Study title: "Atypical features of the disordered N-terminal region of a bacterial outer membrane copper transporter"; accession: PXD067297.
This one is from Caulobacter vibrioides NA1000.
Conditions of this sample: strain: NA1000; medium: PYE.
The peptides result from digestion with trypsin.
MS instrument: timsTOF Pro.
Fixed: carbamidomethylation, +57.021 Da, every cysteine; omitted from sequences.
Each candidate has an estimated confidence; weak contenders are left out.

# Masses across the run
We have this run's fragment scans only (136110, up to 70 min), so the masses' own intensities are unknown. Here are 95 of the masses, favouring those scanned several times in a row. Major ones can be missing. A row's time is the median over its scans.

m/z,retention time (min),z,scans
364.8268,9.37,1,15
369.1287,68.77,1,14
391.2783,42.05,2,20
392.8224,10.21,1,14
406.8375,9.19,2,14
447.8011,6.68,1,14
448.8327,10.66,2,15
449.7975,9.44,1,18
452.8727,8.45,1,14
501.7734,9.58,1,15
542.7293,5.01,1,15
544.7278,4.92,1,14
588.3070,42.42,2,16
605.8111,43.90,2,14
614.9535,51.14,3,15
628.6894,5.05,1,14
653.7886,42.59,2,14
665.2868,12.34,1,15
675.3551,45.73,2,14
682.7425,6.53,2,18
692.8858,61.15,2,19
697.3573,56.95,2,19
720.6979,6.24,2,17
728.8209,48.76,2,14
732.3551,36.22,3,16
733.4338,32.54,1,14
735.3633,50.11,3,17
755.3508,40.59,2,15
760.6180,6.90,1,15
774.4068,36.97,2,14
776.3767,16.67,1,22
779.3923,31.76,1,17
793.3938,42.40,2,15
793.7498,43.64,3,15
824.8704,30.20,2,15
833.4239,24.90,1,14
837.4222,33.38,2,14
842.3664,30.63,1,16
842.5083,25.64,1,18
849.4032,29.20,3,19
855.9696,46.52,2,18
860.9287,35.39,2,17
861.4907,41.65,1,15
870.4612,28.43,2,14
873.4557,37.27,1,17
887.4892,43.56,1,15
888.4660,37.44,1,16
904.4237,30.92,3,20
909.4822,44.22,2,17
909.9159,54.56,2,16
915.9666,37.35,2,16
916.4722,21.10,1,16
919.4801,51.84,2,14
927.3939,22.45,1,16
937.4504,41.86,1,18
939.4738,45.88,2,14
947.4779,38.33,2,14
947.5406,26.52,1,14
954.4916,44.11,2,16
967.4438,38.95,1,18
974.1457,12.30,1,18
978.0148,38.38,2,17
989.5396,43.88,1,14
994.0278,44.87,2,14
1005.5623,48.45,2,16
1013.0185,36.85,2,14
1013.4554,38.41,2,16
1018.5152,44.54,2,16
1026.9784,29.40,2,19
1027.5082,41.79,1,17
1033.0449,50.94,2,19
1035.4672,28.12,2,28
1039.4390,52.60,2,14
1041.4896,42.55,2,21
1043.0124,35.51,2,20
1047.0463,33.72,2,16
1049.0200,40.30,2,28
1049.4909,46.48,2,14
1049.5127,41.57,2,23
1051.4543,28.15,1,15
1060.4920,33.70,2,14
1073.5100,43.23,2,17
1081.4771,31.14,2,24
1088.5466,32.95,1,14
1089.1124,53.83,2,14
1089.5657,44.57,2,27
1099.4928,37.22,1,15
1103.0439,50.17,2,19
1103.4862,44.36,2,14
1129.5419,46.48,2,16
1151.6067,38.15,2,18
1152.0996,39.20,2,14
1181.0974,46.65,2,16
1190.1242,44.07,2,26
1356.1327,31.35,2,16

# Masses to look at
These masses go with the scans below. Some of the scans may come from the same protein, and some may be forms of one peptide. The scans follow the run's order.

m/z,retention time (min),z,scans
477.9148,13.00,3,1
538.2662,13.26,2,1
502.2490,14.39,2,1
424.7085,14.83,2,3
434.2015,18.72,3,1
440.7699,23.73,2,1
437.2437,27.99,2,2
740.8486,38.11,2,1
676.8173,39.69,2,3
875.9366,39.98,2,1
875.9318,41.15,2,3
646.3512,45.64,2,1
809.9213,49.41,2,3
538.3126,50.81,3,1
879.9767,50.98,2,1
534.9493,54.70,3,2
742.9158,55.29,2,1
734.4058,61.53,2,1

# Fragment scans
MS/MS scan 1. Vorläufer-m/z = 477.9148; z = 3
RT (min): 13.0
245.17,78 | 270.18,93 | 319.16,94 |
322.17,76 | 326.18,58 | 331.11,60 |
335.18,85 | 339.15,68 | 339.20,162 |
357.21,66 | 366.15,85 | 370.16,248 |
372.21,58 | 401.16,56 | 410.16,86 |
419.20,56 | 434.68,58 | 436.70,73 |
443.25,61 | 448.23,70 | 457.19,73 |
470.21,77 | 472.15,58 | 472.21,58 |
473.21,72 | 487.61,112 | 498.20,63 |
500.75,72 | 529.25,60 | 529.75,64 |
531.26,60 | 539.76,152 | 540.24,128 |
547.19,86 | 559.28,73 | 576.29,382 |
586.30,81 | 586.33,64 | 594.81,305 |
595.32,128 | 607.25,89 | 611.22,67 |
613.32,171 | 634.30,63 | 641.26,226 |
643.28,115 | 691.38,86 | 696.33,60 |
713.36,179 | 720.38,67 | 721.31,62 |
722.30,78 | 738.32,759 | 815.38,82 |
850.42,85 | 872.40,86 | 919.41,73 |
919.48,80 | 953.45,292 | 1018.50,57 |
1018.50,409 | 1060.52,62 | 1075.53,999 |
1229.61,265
Proposed peptide: DKIGPAHHVSADGK
Chance of being right: 99%
Source protein: NADH-quinone oxidoreductase chain E (nuoE, A0A0H3C808)
Fragment ions: 319.16 (y(3)) | 339.20 (b(3)-H2O) | 357.21 (b(3)) | 500.75 (y(10)-H2O++) | 529.25 (y(11)-H2O++) | 529.75 (y(11)-NH3++) | 559.28 (y(6)-NH3) | 576.29 (y(6)) | 586.30 (y(12)-NH3++) | 594.81 (y(12)++) | 696.33 (y(7)-NH3) | 713.36 (y(7)) | 850.42 (y(8)) | 1018.50 (y(10)) | 1075.53 (y(11))

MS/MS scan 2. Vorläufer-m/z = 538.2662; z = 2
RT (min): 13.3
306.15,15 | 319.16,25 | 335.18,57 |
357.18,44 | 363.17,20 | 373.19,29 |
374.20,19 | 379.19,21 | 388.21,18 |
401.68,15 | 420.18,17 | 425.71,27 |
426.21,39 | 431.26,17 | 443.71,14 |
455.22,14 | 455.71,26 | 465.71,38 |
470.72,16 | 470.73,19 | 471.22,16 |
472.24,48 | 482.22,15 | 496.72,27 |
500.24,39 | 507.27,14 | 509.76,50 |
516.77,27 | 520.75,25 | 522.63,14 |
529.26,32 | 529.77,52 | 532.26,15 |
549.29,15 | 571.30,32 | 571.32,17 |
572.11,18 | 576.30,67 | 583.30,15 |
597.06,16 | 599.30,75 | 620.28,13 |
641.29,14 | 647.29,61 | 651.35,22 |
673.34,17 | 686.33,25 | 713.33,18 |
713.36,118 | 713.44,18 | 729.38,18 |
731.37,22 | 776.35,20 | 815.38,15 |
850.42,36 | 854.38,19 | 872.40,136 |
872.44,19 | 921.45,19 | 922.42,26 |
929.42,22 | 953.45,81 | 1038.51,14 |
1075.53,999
Against scan 1, the neutral mass is about 356.20 Da lighter. The peaks in common include that scan's y(3), y(6), y(7) and y(8).
Proposed peptide: GPAHHVSADGK
Chance of being right: 99%
Source protein: NADH-quinone oxidoreductase chain E (nuoE, A0A0H3C808)
Fragment ions: 306.15 (int PAH) | 319.16 (y(3)) | 335.18 (a(4)) | 357.18 (y(7)++) | 363.17 (b(4)) | 379.19 (b(8)++) | 425.71 (y(8)++) | 472.24 (a(5)) | 482.22 (b(5)-H2O) | 500.24 (b(5)) | 509.76 (y(10)++) | 529.26 (prec-H2O++) | 571.30 (a(6)) | 576.30 (y(6)) | 599.30 (b(6)) | 686.33 (b(7)) | 713.36 (y(7)) | 850.42 (y(8)) | 854.38 (b(9)-H2O) | 872.40 (b(9)) | 921.45 (y(9)) | 929.42 (b(10)) | 1075.53 (prec)

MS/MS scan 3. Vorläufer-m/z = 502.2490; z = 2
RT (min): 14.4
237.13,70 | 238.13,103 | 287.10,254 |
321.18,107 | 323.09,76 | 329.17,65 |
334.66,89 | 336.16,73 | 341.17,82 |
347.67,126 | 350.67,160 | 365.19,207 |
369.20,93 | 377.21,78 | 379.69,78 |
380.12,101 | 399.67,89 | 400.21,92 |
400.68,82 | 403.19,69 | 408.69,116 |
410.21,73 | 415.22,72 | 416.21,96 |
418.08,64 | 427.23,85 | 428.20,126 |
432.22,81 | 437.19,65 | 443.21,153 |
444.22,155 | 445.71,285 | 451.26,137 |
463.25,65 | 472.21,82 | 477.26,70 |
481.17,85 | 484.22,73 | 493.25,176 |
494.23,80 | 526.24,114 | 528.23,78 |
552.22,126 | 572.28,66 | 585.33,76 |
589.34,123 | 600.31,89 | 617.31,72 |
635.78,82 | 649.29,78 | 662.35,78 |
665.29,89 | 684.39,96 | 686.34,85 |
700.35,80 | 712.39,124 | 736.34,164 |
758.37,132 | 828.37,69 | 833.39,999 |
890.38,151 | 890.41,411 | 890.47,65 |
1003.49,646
Proposed peptide: IGPAHHVSAD
Chance of being right: 99%
Source protein: NADH-quinone oxidoreductase chain E (nuoE, A0A0H3C808)
Fragment ions: 400.21 (b(8)++) | 443.21 (int PAHH) | 445.71 (y(9)++) | 493.25 (prec-H2O++) | 528.23 (y(5)) | 684.39 (a(7)) | 712.39 (b(7)) | 736.34 (y(7)) | 833.39 (y(8)) | 890.41 (y(9)) | 1003.49 (prec)

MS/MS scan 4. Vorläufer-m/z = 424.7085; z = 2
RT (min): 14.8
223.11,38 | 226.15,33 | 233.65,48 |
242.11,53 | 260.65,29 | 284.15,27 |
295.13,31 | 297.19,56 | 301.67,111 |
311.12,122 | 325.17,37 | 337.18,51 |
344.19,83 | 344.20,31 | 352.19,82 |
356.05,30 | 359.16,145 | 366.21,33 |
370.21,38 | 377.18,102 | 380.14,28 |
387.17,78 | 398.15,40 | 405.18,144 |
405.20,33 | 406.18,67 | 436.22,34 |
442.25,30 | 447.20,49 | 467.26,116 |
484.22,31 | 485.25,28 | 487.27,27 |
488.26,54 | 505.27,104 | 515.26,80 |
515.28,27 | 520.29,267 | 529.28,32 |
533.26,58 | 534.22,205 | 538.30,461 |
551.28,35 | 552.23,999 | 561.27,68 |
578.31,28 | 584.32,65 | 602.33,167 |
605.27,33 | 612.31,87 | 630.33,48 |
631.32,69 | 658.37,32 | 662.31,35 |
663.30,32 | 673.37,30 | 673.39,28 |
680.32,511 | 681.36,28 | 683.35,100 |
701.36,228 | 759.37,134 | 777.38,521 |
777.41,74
Proposed peptide: APKPGSYE
Chance of being right: 99%
Source protein: NADH-quinone oxidoreductase chain E (nuoE, A0A0H3C808)
Fragment ions: 226.15 (int PK) | 260.65 (b(6)-H2O++) | 297.19 (b(3)) | 311.12 (y(2)) | 370.21 (int KPGS) | 398.15 (y(3)) | 520.29 (b(6)-H2O) | 534.22 (y(5)-H2O) | 538.30 (b(6)) | 552.23 (y(5)) | 630.33 (int PKPGSY) | 662.31 (y(6)-H2O) | 663.30 (y(6)-NH3) | 673.37 (a(7)) | 680.32 (y(6)) | 683.35 (b(7)-H2O) | 701.36 (b(7)) | 759.37 (y(7)-H2O) | 777.38 (y(7))

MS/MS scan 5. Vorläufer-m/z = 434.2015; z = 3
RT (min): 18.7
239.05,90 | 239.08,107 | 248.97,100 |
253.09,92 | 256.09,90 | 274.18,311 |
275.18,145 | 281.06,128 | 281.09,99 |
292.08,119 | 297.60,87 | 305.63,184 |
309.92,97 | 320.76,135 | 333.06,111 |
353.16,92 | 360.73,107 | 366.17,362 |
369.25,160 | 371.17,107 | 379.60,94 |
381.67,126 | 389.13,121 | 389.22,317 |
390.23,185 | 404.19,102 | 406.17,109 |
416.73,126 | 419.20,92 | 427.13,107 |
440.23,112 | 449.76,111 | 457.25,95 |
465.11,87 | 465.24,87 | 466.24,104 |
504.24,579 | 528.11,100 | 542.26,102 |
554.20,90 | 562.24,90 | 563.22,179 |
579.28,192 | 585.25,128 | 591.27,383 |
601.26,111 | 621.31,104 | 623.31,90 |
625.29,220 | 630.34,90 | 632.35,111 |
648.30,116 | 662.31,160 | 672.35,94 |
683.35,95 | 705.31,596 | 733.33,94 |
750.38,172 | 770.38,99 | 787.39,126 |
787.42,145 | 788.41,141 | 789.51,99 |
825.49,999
Proposed peptide: LDHVMGGSDDVR
Chance of being right: 99%
Source protein: DUF2891 domain-containing protein (CCNA_01256, A0A0H3C6W9)
Fragment ions: 274.18 (y(2)) | 353.16 (y(7)++) | 366.17 (b(3)) | 389.22 (y(3)) | 465.24 (b(4)) | 504.24 (y(4)) | 585.25 (y(11)-H2O++) | 591.27 (y(5)) | 648.30 (y(6)) | 705.31 (y(7))

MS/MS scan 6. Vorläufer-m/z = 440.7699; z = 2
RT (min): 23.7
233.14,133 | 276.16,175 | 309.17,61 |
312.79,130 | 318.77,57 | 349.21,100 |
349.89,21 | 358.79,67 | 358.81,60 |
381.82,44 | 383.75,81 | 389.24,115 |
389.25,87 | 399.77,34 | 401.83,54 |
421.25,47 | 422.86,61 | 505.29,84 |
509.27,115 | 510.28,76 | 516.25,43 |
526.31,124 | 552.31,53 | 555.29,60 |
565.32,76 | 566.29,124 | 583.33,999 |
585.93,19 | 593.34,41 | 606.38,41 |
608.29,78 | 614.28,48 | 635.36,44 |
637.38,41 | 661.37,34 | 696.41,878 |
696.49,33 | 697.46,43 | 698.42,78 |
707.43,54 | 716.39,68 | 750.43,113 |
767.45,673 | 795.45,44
Proposed peptide: IALGHLTR
Chance of being right: 99%
Source protein: DUF2891 domain-containing protein (CCNA_01256, A0A0H3C6W9)
Fragment ions: 276.16 (y(2)) | 389.25 (y(3)) | 421.25 (int LGHL) | 526.31 (y(4)) | 565.32 (y(5)-H2O) | 583.33 (y(5)) | 696.41 (y(6)) | 750.43 (y(7)-NH3) | 767.45 (y(7))

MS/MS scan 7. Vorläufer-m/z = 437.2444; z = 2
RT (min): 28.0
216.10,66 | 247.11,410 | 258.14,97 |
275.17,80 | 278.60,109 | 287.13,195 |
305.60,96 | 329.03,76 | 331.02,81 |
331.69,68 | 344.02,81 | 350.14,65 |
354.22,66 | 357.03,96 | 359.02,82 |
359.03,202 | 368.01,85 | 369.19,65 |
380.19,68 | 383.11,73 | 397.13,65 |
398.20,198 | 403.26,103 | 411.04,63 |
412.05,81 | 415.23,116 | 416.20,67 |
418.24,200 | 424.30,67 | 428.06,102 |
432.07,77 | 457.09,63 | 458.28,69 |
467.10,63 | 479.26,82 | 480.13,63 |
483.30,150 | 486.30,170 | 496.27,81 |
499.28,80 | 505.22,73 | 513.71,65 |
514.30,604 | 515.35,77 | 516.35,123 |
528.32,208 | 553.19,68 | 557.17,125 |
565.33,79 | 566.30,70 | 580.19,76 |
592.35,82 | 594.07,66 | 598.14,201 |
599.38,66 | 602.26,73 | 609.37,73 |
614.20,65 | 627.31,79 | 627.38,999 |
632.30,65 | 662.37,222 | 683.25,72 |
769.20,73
Proposed peptide: KQSAVIPM
Chance of being right: 25%
Source protein: NADH-quinone oxidoreductase chain E (nuoE, A0A0H3C808), if the peptide is right
Fragment ions: 247.11 (y(2)) | 398.20 (b(4)-NH3) | 415.23 (b(4)) | 486.30 (a(5)) | 514.30 (b(5)) | 609.37 (b(6)-H2O) | 627.38 (b(6))

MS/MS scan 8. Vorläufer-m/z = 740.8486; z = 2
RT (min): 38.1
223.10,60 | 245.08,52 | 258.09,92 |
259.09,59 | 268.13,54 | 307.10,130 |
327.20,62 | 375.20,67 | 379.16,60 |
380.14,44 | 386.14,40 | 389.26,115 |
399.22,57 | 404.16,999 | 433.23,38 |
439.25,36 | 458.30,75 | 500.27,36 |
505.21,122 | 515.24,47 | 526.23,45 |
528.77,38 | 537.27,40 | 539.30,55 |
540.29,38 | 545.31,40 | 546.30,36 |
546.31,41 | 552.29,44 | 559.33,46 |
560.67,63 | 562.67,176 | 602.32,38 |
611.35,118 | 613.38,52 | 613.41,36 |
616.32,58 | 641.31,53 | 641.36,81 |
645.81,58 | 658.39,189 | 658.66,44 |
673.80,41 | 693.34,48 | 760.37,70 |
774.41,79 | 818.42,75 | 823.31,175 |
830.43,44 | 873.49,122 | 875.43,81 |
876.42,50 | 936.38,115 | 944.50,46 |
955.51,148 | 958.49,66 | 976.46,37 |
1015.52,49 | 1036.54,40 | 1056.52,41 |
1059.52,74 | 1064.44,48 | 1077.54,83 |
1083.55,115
Proposed peptide: VAFVQLCGTTPCQ
Chance of being right: 99%
Source protein: NADH-quinone oxidoreductase chain E (nuoE, A0A0H3C808)
Fragment ions: 258.09 (int PC) | 307.10 (y(2)) | 375.20 (int FVQ) | 404.16 (y(3)) | 505.21 (y(4)) | 545.31 (b(5)) | 641.36 (b(6)-NH3) | 658.39 (b(6)) | 818.42 (b(7)) | 823.31 (y(7)) | 875.43 (b(8)) | 936.38 (y(8)) | 958.49 (b(9)-H2O) | 1059.52 (b(10)-H2O) | 1064.44 (y(9)) | 1077.54 (b(10))

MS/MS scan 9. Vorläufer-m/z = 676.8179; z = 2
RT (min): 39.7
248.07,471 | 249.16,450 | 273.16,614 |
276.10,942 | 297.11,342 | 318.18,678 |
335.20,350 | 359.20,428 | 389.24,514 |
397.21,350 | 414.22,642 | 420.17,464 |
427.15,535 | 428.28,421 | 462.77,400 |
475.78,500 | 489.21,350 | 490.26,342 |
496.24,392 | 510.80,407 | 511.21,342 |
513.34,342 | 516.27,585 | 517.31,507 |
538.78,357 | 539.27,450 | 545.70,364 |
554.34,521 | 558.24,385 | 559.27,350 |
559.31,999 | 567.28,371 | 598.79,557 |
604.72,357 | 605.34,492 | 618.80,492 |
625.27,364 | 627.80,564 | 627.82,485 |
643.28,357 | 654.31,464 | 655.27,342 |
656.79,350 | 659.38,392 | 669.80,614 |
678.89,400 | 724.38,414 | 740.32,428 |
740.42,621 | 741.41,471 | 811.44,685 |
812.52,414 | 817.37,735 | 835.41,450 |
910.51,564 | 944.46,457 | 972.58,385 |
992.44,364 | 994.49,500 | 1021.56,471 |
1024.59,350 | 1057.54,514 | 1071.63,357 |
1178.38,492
Proposed peptide: VAFVQLCGTTPC
Chance of being right: 30%
Source protein: NADH-quinone oxidoreductase chain E (nuoE, A0A0H3C808), if the peptide is right
Fragment ions: 276.10 (y(2)) | 318.18 (b(3))

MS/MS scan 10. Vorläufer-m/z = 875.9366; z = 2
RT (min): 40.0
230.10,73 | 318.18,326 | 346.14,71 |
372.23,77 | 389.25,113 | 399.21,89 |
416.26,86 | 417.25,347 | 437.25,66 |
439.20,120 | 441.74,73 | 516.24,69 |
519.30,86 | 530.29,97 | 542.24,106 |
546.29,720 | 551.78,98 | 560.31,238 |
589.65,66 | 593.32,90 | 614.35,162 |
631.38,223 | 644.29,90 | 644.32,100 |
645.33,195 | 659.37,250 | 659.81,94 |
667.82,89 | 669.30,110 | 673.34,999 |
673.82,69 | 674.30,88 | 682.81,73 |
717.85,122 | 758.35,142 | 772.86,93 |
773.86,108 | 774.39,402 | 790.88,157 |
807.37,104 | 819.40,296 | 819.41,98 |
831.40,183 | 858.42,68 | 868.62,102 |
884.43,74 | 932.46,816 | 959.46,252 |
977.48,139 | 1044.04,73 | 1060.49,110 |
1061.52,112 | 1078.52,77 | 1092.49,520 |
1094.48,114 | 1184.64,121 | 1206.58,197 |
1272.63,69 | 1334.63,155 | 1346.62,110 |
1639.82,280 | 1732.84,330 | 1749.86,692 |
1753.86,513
Proposed peptide: VAFVQ[+0.9840]LCGTTPCQLR
Chance of being right: 95%
Source protein: NADH-quinone oxidoreductase chain E (nuoE, A0A0H3C808)
Fragment ions: 318.18 (b(3)) | 389.25 (a(4)) | 416.26 (y(3)) | 417.25 (b(4)) | 546.29 (b(5)) | 631.38 (a(6)) | 659.37 (b(6)) | 667.82 (y(11)++) | 673.34 (y(5)) | 774.39 (y(6)) | 790.88 (y(13)++) | 819.41 (b(7)) | 858.42 (b(8)-H2O) | 932.46 (y(8)) | 959.46 (b(9)-H2O) | 977.48 (b(9)) | 1078.52 (b(10)) | 1092.49 (y(9)) | 1334.63 (y(11))

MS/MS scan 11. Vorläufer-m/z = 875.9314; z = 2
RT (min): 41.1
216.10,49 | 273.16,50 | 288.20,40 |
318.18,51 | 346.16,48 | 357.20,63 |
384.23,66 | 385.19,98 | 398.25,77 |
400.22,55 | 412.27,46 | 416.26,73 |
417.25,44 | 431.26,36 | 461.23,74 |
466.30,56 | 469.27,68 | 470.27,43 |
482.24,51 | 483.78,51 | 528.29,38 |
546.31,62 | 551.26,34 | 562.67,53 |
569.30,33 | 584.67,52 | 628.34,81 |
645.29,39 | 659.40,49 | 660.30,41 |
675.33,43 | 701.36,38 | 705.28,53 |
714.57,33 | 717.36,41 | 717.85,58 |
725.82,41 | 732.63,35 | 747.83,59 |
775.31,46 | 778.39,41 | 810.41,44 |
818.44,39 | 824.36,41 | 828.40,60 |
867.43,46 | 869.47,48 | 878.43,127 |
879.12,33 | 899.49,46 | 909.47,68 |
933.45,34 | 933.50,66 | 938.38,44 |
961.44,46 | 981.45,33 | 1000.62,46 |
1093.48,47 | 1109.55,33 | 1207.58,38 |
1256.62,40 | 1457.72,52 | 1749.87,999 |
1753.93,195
Proposed peptide: unidentified

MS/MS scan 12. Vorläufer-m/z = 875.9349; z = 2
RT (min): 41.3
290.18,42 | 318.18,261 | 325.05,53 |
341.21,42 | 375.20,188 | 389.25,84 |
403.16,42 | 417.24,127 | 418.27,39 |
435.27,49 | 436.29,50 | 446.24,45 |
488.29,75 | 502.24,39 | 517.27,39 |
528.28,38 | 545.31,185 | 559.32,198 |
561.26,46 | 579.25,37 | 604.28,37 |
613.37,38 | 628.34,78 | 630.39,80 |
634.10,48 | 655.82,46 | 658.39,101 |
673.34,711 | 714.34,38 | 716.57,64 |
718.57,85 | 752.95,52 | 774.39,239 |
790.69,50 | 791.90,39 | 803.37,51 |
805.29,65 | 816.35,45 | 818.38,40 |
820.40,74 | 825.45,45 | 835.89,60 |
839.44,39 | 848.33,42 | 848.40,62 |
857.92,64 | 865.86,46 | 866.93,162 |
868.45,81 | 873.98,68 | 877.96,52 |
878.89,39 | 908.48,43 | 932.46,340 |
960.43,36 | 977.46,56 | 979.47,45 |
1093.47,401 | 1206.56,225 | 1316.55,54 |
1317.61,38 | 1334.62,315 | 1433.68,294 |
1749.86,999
Proposed peptide: no peptide assigned

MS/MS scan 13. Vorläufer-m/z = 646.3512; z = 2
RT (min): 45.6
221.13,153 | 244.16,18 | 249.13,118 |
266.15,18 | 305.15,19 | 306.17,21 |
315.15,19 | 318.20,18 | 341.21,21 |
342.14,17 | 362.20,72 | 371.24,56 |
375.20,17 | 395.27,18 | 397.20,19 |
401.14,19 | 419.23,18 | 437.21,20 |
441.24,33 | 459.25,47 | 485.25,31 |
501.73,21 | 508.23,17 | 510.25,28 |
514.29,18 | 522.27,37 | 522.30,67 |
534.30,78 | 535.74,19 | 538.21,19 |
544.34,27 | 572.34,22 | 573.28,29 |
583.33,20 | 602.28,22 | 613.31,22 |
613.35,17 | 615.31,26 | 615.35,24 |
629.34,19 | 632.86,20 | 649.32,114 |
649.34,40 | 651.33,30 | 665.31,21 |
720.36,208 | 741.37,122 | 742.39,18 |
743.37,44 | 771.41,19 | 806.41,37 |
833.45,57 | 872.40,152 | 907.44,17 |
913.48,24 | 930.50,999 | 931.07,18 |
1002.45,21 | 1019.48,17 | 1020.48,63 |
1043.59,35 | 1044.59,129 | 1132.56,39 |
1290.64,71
Proposed peptide: TFLPIADYPVR
Chance of being right: 99%
Source protein: DUF2891 domain-containing protein (CCNA_01256, A0A0H3C6W9)
Fragment ions: 221.13 (a(2)) | 249.13 (b(2)) | 362.20 (b(3)) | 371.24 (y(3)) | 441.24 (b(4)-H2O) | 459.25 (b(4)) | 522.30 (y(9)++) | 534.30 (y(4)) | 572.34 (b(5)) | 649.32 (y(5)) | 720.36 (y(6)) | 833.45 (y(7)) | 913.48 (y(8)-NH3) | 930.50 (y(8)) | 1043.59 (y(9))

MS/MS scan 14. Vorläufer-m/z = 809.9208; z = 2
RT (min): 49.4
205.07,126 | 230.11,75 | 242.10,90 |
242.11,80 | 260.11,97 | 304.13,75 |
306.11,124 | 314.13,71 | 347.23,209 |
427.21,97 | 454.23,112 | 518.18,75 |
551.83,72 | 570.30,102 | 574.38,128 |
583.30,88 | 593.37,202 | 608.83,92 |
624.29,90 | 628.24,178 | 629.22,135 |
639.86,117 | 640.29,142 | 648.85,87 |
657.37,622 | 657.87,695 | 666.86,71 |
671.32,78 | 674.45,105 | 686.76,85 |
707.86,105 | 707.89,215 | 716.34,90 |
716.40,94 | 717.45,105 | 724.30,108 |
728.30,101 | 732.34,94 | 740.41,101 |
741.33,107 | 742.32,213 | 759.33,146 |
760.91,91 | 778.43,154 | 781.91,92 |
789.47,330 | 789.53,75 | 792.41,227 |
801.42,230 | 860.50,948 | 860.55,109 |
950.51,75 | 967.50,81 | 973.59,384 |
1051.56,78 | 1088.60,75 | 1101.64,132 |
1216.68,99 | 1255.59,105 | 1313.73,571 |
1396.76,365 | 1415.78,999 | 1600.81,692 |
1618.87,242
Proposed peptide: GM[+15.9949]TPDQLADTLISLK
Chance of being right: 99%
Source protein: Large ribosomal subunit protein uL29 (rpmC, B8H4E2)
Fragment ions: 205.07 (b(2)) | 242.11 (b(3)-CH4SO) | 306.11 (b(3)) | 314.13 (int TPD) | 347.23 (y(3)) | 628.24 (b(6)-H2O) | 629.22 (b(6)-NH3) | 648.85 (y(12)-NH3++) | 657.37 (y(12)++) | 657.87 (y(12)++ iso1) | 674.45 (y(6)) | 707.89 (y(13)++) | 741.33 (b(7)-H2O) | 759.33 (b(7)) | 789.47 (y(7)) | 801.42 (prec-NH3++) | 860.50 (y(8)) | 973.59 (y(9)) | 1101.64 (y(10)) | 1216.68 (y(11)) | 1255.59 (b(12)-NH3) | 1313.73 (y(12)) | 1396.76 (y(13)-H2O)

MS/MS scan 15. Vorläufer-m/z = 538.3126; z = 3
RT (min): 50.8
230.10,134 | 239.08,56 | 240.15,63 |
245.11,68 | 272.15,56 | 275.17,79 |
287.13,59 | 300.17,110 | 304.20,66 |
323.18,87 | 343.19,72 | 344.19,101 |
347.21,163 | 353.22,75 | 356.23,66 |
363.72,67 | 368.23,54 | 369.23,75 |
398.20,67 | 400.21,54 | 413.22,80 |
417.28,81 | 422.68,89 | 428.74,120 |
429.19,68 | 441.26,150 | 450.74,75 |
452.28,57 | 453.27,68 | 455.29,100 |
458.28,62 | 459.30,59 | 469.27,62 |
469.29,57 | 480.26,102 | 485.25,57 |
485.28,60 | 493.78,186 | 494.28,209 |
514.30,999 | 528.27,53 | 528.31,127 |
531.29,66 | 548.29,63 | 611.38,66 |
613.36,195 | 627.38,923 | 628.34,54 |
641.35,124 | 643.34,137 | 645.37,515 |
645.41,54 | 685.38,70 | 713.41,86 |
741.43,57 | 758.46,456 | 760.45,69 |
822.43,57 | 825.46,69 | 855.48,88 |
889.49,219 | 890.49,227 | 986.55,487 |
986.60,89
Proposed peptide: KQSAVIPMLWLAQK
Chance of being right: 99%
Source protein: NADH-quinone oxidoreductase chain E (nuoE, A0A0H3C808)
Fragment ions: 275.17 (y(2)) | 287.13 (int QSA) | 300.17 (int LW) | 323.18 (y(5)++) | 344.19 (b(3)) | 398.20 (b(4)-NH3) | 459.30 (y(4)) | 493.78 (y(8)++) | 494.28 (y(8)++ iso1) | 514.30 (b(5)) | 627.38 (b(6)) | 628.34 (y(5)-NH3) | 641.35 (int PMLWL) | 645.37 (y(5)) | 741.43 (y(6)-NH3) | 758.46 (y(6)) | 855.48 (b(8)) | 889.49 (y(7)) | 890.49 (y(7) iso1) | 986.55 (y(8))

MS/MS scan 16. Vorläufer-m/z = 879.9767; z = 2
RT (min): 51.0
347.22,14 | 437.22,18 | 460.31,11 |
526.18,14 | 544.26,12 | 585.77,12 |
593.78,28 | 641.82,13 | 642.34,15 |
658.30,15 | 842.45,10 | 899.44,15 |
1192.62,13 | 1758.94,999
Proposed peptide: RGMTPDQLADTLISLK
Chance of being right: 90%
Source protein: Large ribosomal subunit protein uL29 (rpmC, B8H4E2)
Fragment ions: 347.22 (y(3)) | 460.31 (y(4)) | 593.78 (b(11)++) | 641.82 (b(12)-NH3++) | 658.30 (b(6)) | 899.44 (b(8)) | 1758.94 (prec)

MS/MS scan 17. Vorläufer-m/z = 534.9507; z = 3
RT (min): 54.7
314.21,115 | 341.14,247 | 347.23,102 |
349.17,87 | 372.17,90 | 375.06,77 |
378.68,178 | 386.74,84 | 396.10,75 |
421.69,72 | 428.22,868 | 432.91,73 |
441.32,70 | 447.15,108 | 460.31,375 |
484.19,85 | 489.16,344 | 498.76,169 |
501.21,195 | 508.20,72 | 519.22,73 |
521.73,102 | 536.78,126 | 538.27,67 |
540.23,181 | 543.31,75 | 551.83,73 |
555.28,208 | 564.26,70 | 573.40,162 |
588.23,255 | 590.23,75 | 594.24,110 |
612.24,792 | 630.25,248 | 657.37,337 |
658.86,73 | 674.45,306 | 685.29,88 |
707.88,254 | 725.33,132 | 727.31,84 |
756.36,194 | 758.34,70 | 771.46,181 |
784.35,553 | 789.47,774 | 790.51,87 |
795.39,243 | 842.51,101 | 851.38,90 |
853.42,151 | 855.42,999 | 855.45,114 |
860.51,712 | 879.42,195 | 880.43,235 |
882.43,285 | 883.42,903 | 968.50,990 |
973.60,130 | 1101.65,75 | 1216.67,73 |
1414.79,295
Relative to scan 14, this peptide measures about 16.00 Da lighter. Recurring here: scan 14's y(6), y(7), y(8), y(9), y(10), y(11), y(12)++ and y(13)++.
Proposed peptide: GMTPDQLADTLISLK
Chance of being right: 99%
Source protein: Large ribosomal subunit protein uL29 (rpmC, B8H4E2)
Fragment ions: 314.21 (int LIS) | 341.14 (int PDQ) | 347.23 (y(3)) | 460.31 (y(4)) | 484.19 (b(5)-H2O) | 573.40 (y(5)) | 612.24 (b(6)-H2O) | 630.25 (b(6)) | 657.37 (y(12)++) | 674.45 (y(6)) | 707.88 (y(13)++) | 725.33 (b(7)-H2O) | 771.46 (y(7)-H2O) | 789.47 (y(7)) | 842.51 (y(8)-H2O) | 860.51 (y(8)) | 973.60 (y(9)) | 1101.65 (y(10)) | 1216.67 (y(11)) | 1414.79 (y(13))

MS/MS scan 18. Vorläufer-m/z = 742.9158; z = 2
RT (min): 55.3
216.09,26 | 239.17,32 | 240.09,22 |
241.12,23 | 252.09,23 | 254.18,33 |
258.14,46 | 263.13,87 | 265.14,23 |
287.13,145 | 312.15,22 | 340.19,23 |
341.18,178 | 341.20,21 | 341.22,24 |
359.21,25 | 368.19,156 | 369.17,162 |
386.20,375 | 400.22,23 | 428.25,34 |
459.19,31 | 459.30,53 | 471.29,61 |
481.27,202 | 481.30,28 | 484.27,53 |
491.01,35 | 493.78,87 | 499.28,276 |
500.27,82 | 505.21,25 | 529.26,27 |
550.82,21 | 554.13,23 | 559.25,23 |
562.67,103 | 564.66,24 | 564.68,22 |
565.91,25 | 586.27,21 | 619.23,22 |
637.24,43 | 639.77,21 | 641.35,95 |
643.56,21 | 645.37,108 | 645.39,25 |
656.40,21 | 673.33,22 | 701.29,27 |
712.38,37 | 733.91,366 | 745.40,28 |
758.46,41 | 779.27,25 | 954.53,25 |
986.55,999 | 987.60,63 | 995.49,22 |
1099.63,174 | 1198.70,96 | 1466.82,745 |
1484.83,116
Against scan 15, the neutral mass is about 128.10 Da lighter. The peaks in common include scan 15's y(5), y(6), y(8) and y(8)++. Moved by the same mass: that scan's b(3) to 216.09 (b(2) here), b(5) to 386.20 (b(4) here), b(6) to 499.28 (b(5) here).
Proposed peptide: QSAVIPMLWLAQK
Chance of being right: 99%
Source protein: NADH-quinone oxidoreductase chain E (nuoE, A0A0H3C808)
Fragment ions: 216.09 (b(2)) | 258.14 (y(2)-NH3) | 287.13 (b(3)) | 368.19 (b(4)-H2O) | 369.17 (b(4)-NH3) | 386.20 (b(4)) | 471.29 (a(5)) | 481.27 (b(5)-H2O) | 493.78 (y(8)++) | 499.28 (b(5)) | 641.35 (int PMLWL) | 645.37 (y(5)) | 712.38 (int PMLWLA) | 733.91 (prec-H2O++) | 758.46 (y(6)) | 986.55 (y(8)) | 1099.63 (y(9)) | 1198.70 (y(10)) | 1484.83 (prec)

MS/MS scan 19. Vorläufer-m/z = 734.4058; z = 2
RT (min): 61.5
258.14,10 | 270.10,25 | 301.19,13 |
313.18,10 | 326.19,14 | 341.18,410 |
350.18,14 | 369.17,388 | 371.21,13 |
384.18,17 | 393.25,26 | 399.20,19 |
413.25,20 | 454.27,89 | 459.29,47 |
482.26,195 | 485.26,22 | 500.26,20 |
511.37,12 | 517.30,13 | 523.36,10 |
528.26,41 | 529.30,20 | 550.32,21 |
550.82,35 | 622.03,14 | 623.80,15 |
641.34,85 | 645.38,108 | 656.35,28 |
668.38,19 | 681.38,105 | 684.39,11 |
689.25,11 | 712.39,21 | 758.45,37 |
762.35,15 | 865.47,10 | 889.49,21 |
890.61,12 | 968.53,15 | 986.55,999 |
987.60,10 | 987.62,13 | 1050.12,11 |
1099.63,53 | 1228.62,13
Compared with scan 18, this peptide measures about 17.02 Da lighter. Shared peaks include scan 18's y(5), y(6), y(8) and y(9). Moved by the same mass: scan 18's b(3) to 270.10, b(4) to 369.17, b(5) to 482.26.
Proposed peptide: [-17.0265]-QSAVIPMLWLAQK
Chance of being right: 99%
Source protein: NADH-quinone oxidoreductase chain E (nuoE, A0A0H3C808)
Fragment ions: 258.14 (y(2)-NH3) | 270.10 (b(3)) | 341.18 (a(4)) | 369.17 (b(4)) | 371.21 (int WLA) | 413.25 (int LWL) | 459.29 (y(4)) | 482.26 (b(5)) | 485.26 (y(8)-NH3++) | 528.26 (int PMLW) | 550.32 (y(9)++) | 641.34 (int PMLWL) | 645.38 (y(5)) | 758.45 (y(6)) | 889.49 (y(7)) | 986.55 (y(8)) | 1099.63 (y(9))

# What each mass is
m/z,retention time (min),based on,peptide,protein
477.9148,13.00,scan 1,DKIGPAHHVSADGK,nuoE
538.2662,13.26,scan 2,GPAHHVSADGK,nuoE
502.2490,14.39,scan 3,IGPAHHVSAD,nuoE
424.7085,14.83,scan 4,APKPGSYE,nuoE
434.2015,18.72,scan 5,LDHVMGGSDDVR,DUF2891 domain-containing protein (A0A0H3C6W9)
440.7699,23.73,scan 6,IALGHLTR,DUF2891 domain-containing protein (A0A0H3C6W9)
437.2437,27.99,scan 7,KQSAVIPM (only a guess),"nuoE, if the peptide is right"
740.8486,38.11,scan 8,VAFVQLCGTTPCQ,nuoE
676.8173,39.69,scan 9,VAFVQLCGTTPC (only a guess),"nuoE, if the peptide is right"
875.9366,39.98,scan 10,VAFVQ[+0.9840]LCGTTPCQLR,nuoE
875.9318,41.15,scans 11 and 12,unlabelled,-
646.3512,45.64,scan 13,TFLPIADYPVR,DUF2891 domain-containing protein (A0A0H3C6W9)
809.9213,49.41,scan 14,GM[+15.9949]TPDQLADTLISLK,rpmC
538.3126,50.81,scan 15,KQSAVIPMLWLAQK,nuoE
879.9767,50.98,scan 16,RGMTPDQLADTLISLK,rpmC
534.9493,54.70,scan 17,GMTPDQLADTLISLK,rpmC
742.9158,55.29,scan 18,QSAVIPMLWLAQK,nuoE
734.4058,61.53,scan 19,[-17.0265]-QSAVIPMLWLAQK,nuoE

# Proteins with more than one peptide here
- Scans 1, 2, 3, 4, 8, 10, 15, 18 and 19: 8 peptides of NADH-quinone oxidoreductase chain E (nuoE, A0A0H3C808). These scans cover residues 36-49, 91-105, 116-129 and 174-181 of its 228 residues. Scans 7 and 9 may belong here too.
- Scans 5, 6 and 13: 3 peptides of DUF2891 domain-containing protein (CCNA_01256, A0A0H3C6W9). These scans cover residues 14-21, 27-38 and 147-157 of its 331 residues.
- Scans 14, 16 and 17: 2 peptides of Large ribosomal subunit protein uL29 (rpmC, B8H4E2). These scans cover residues 7-22 of its 63 residues.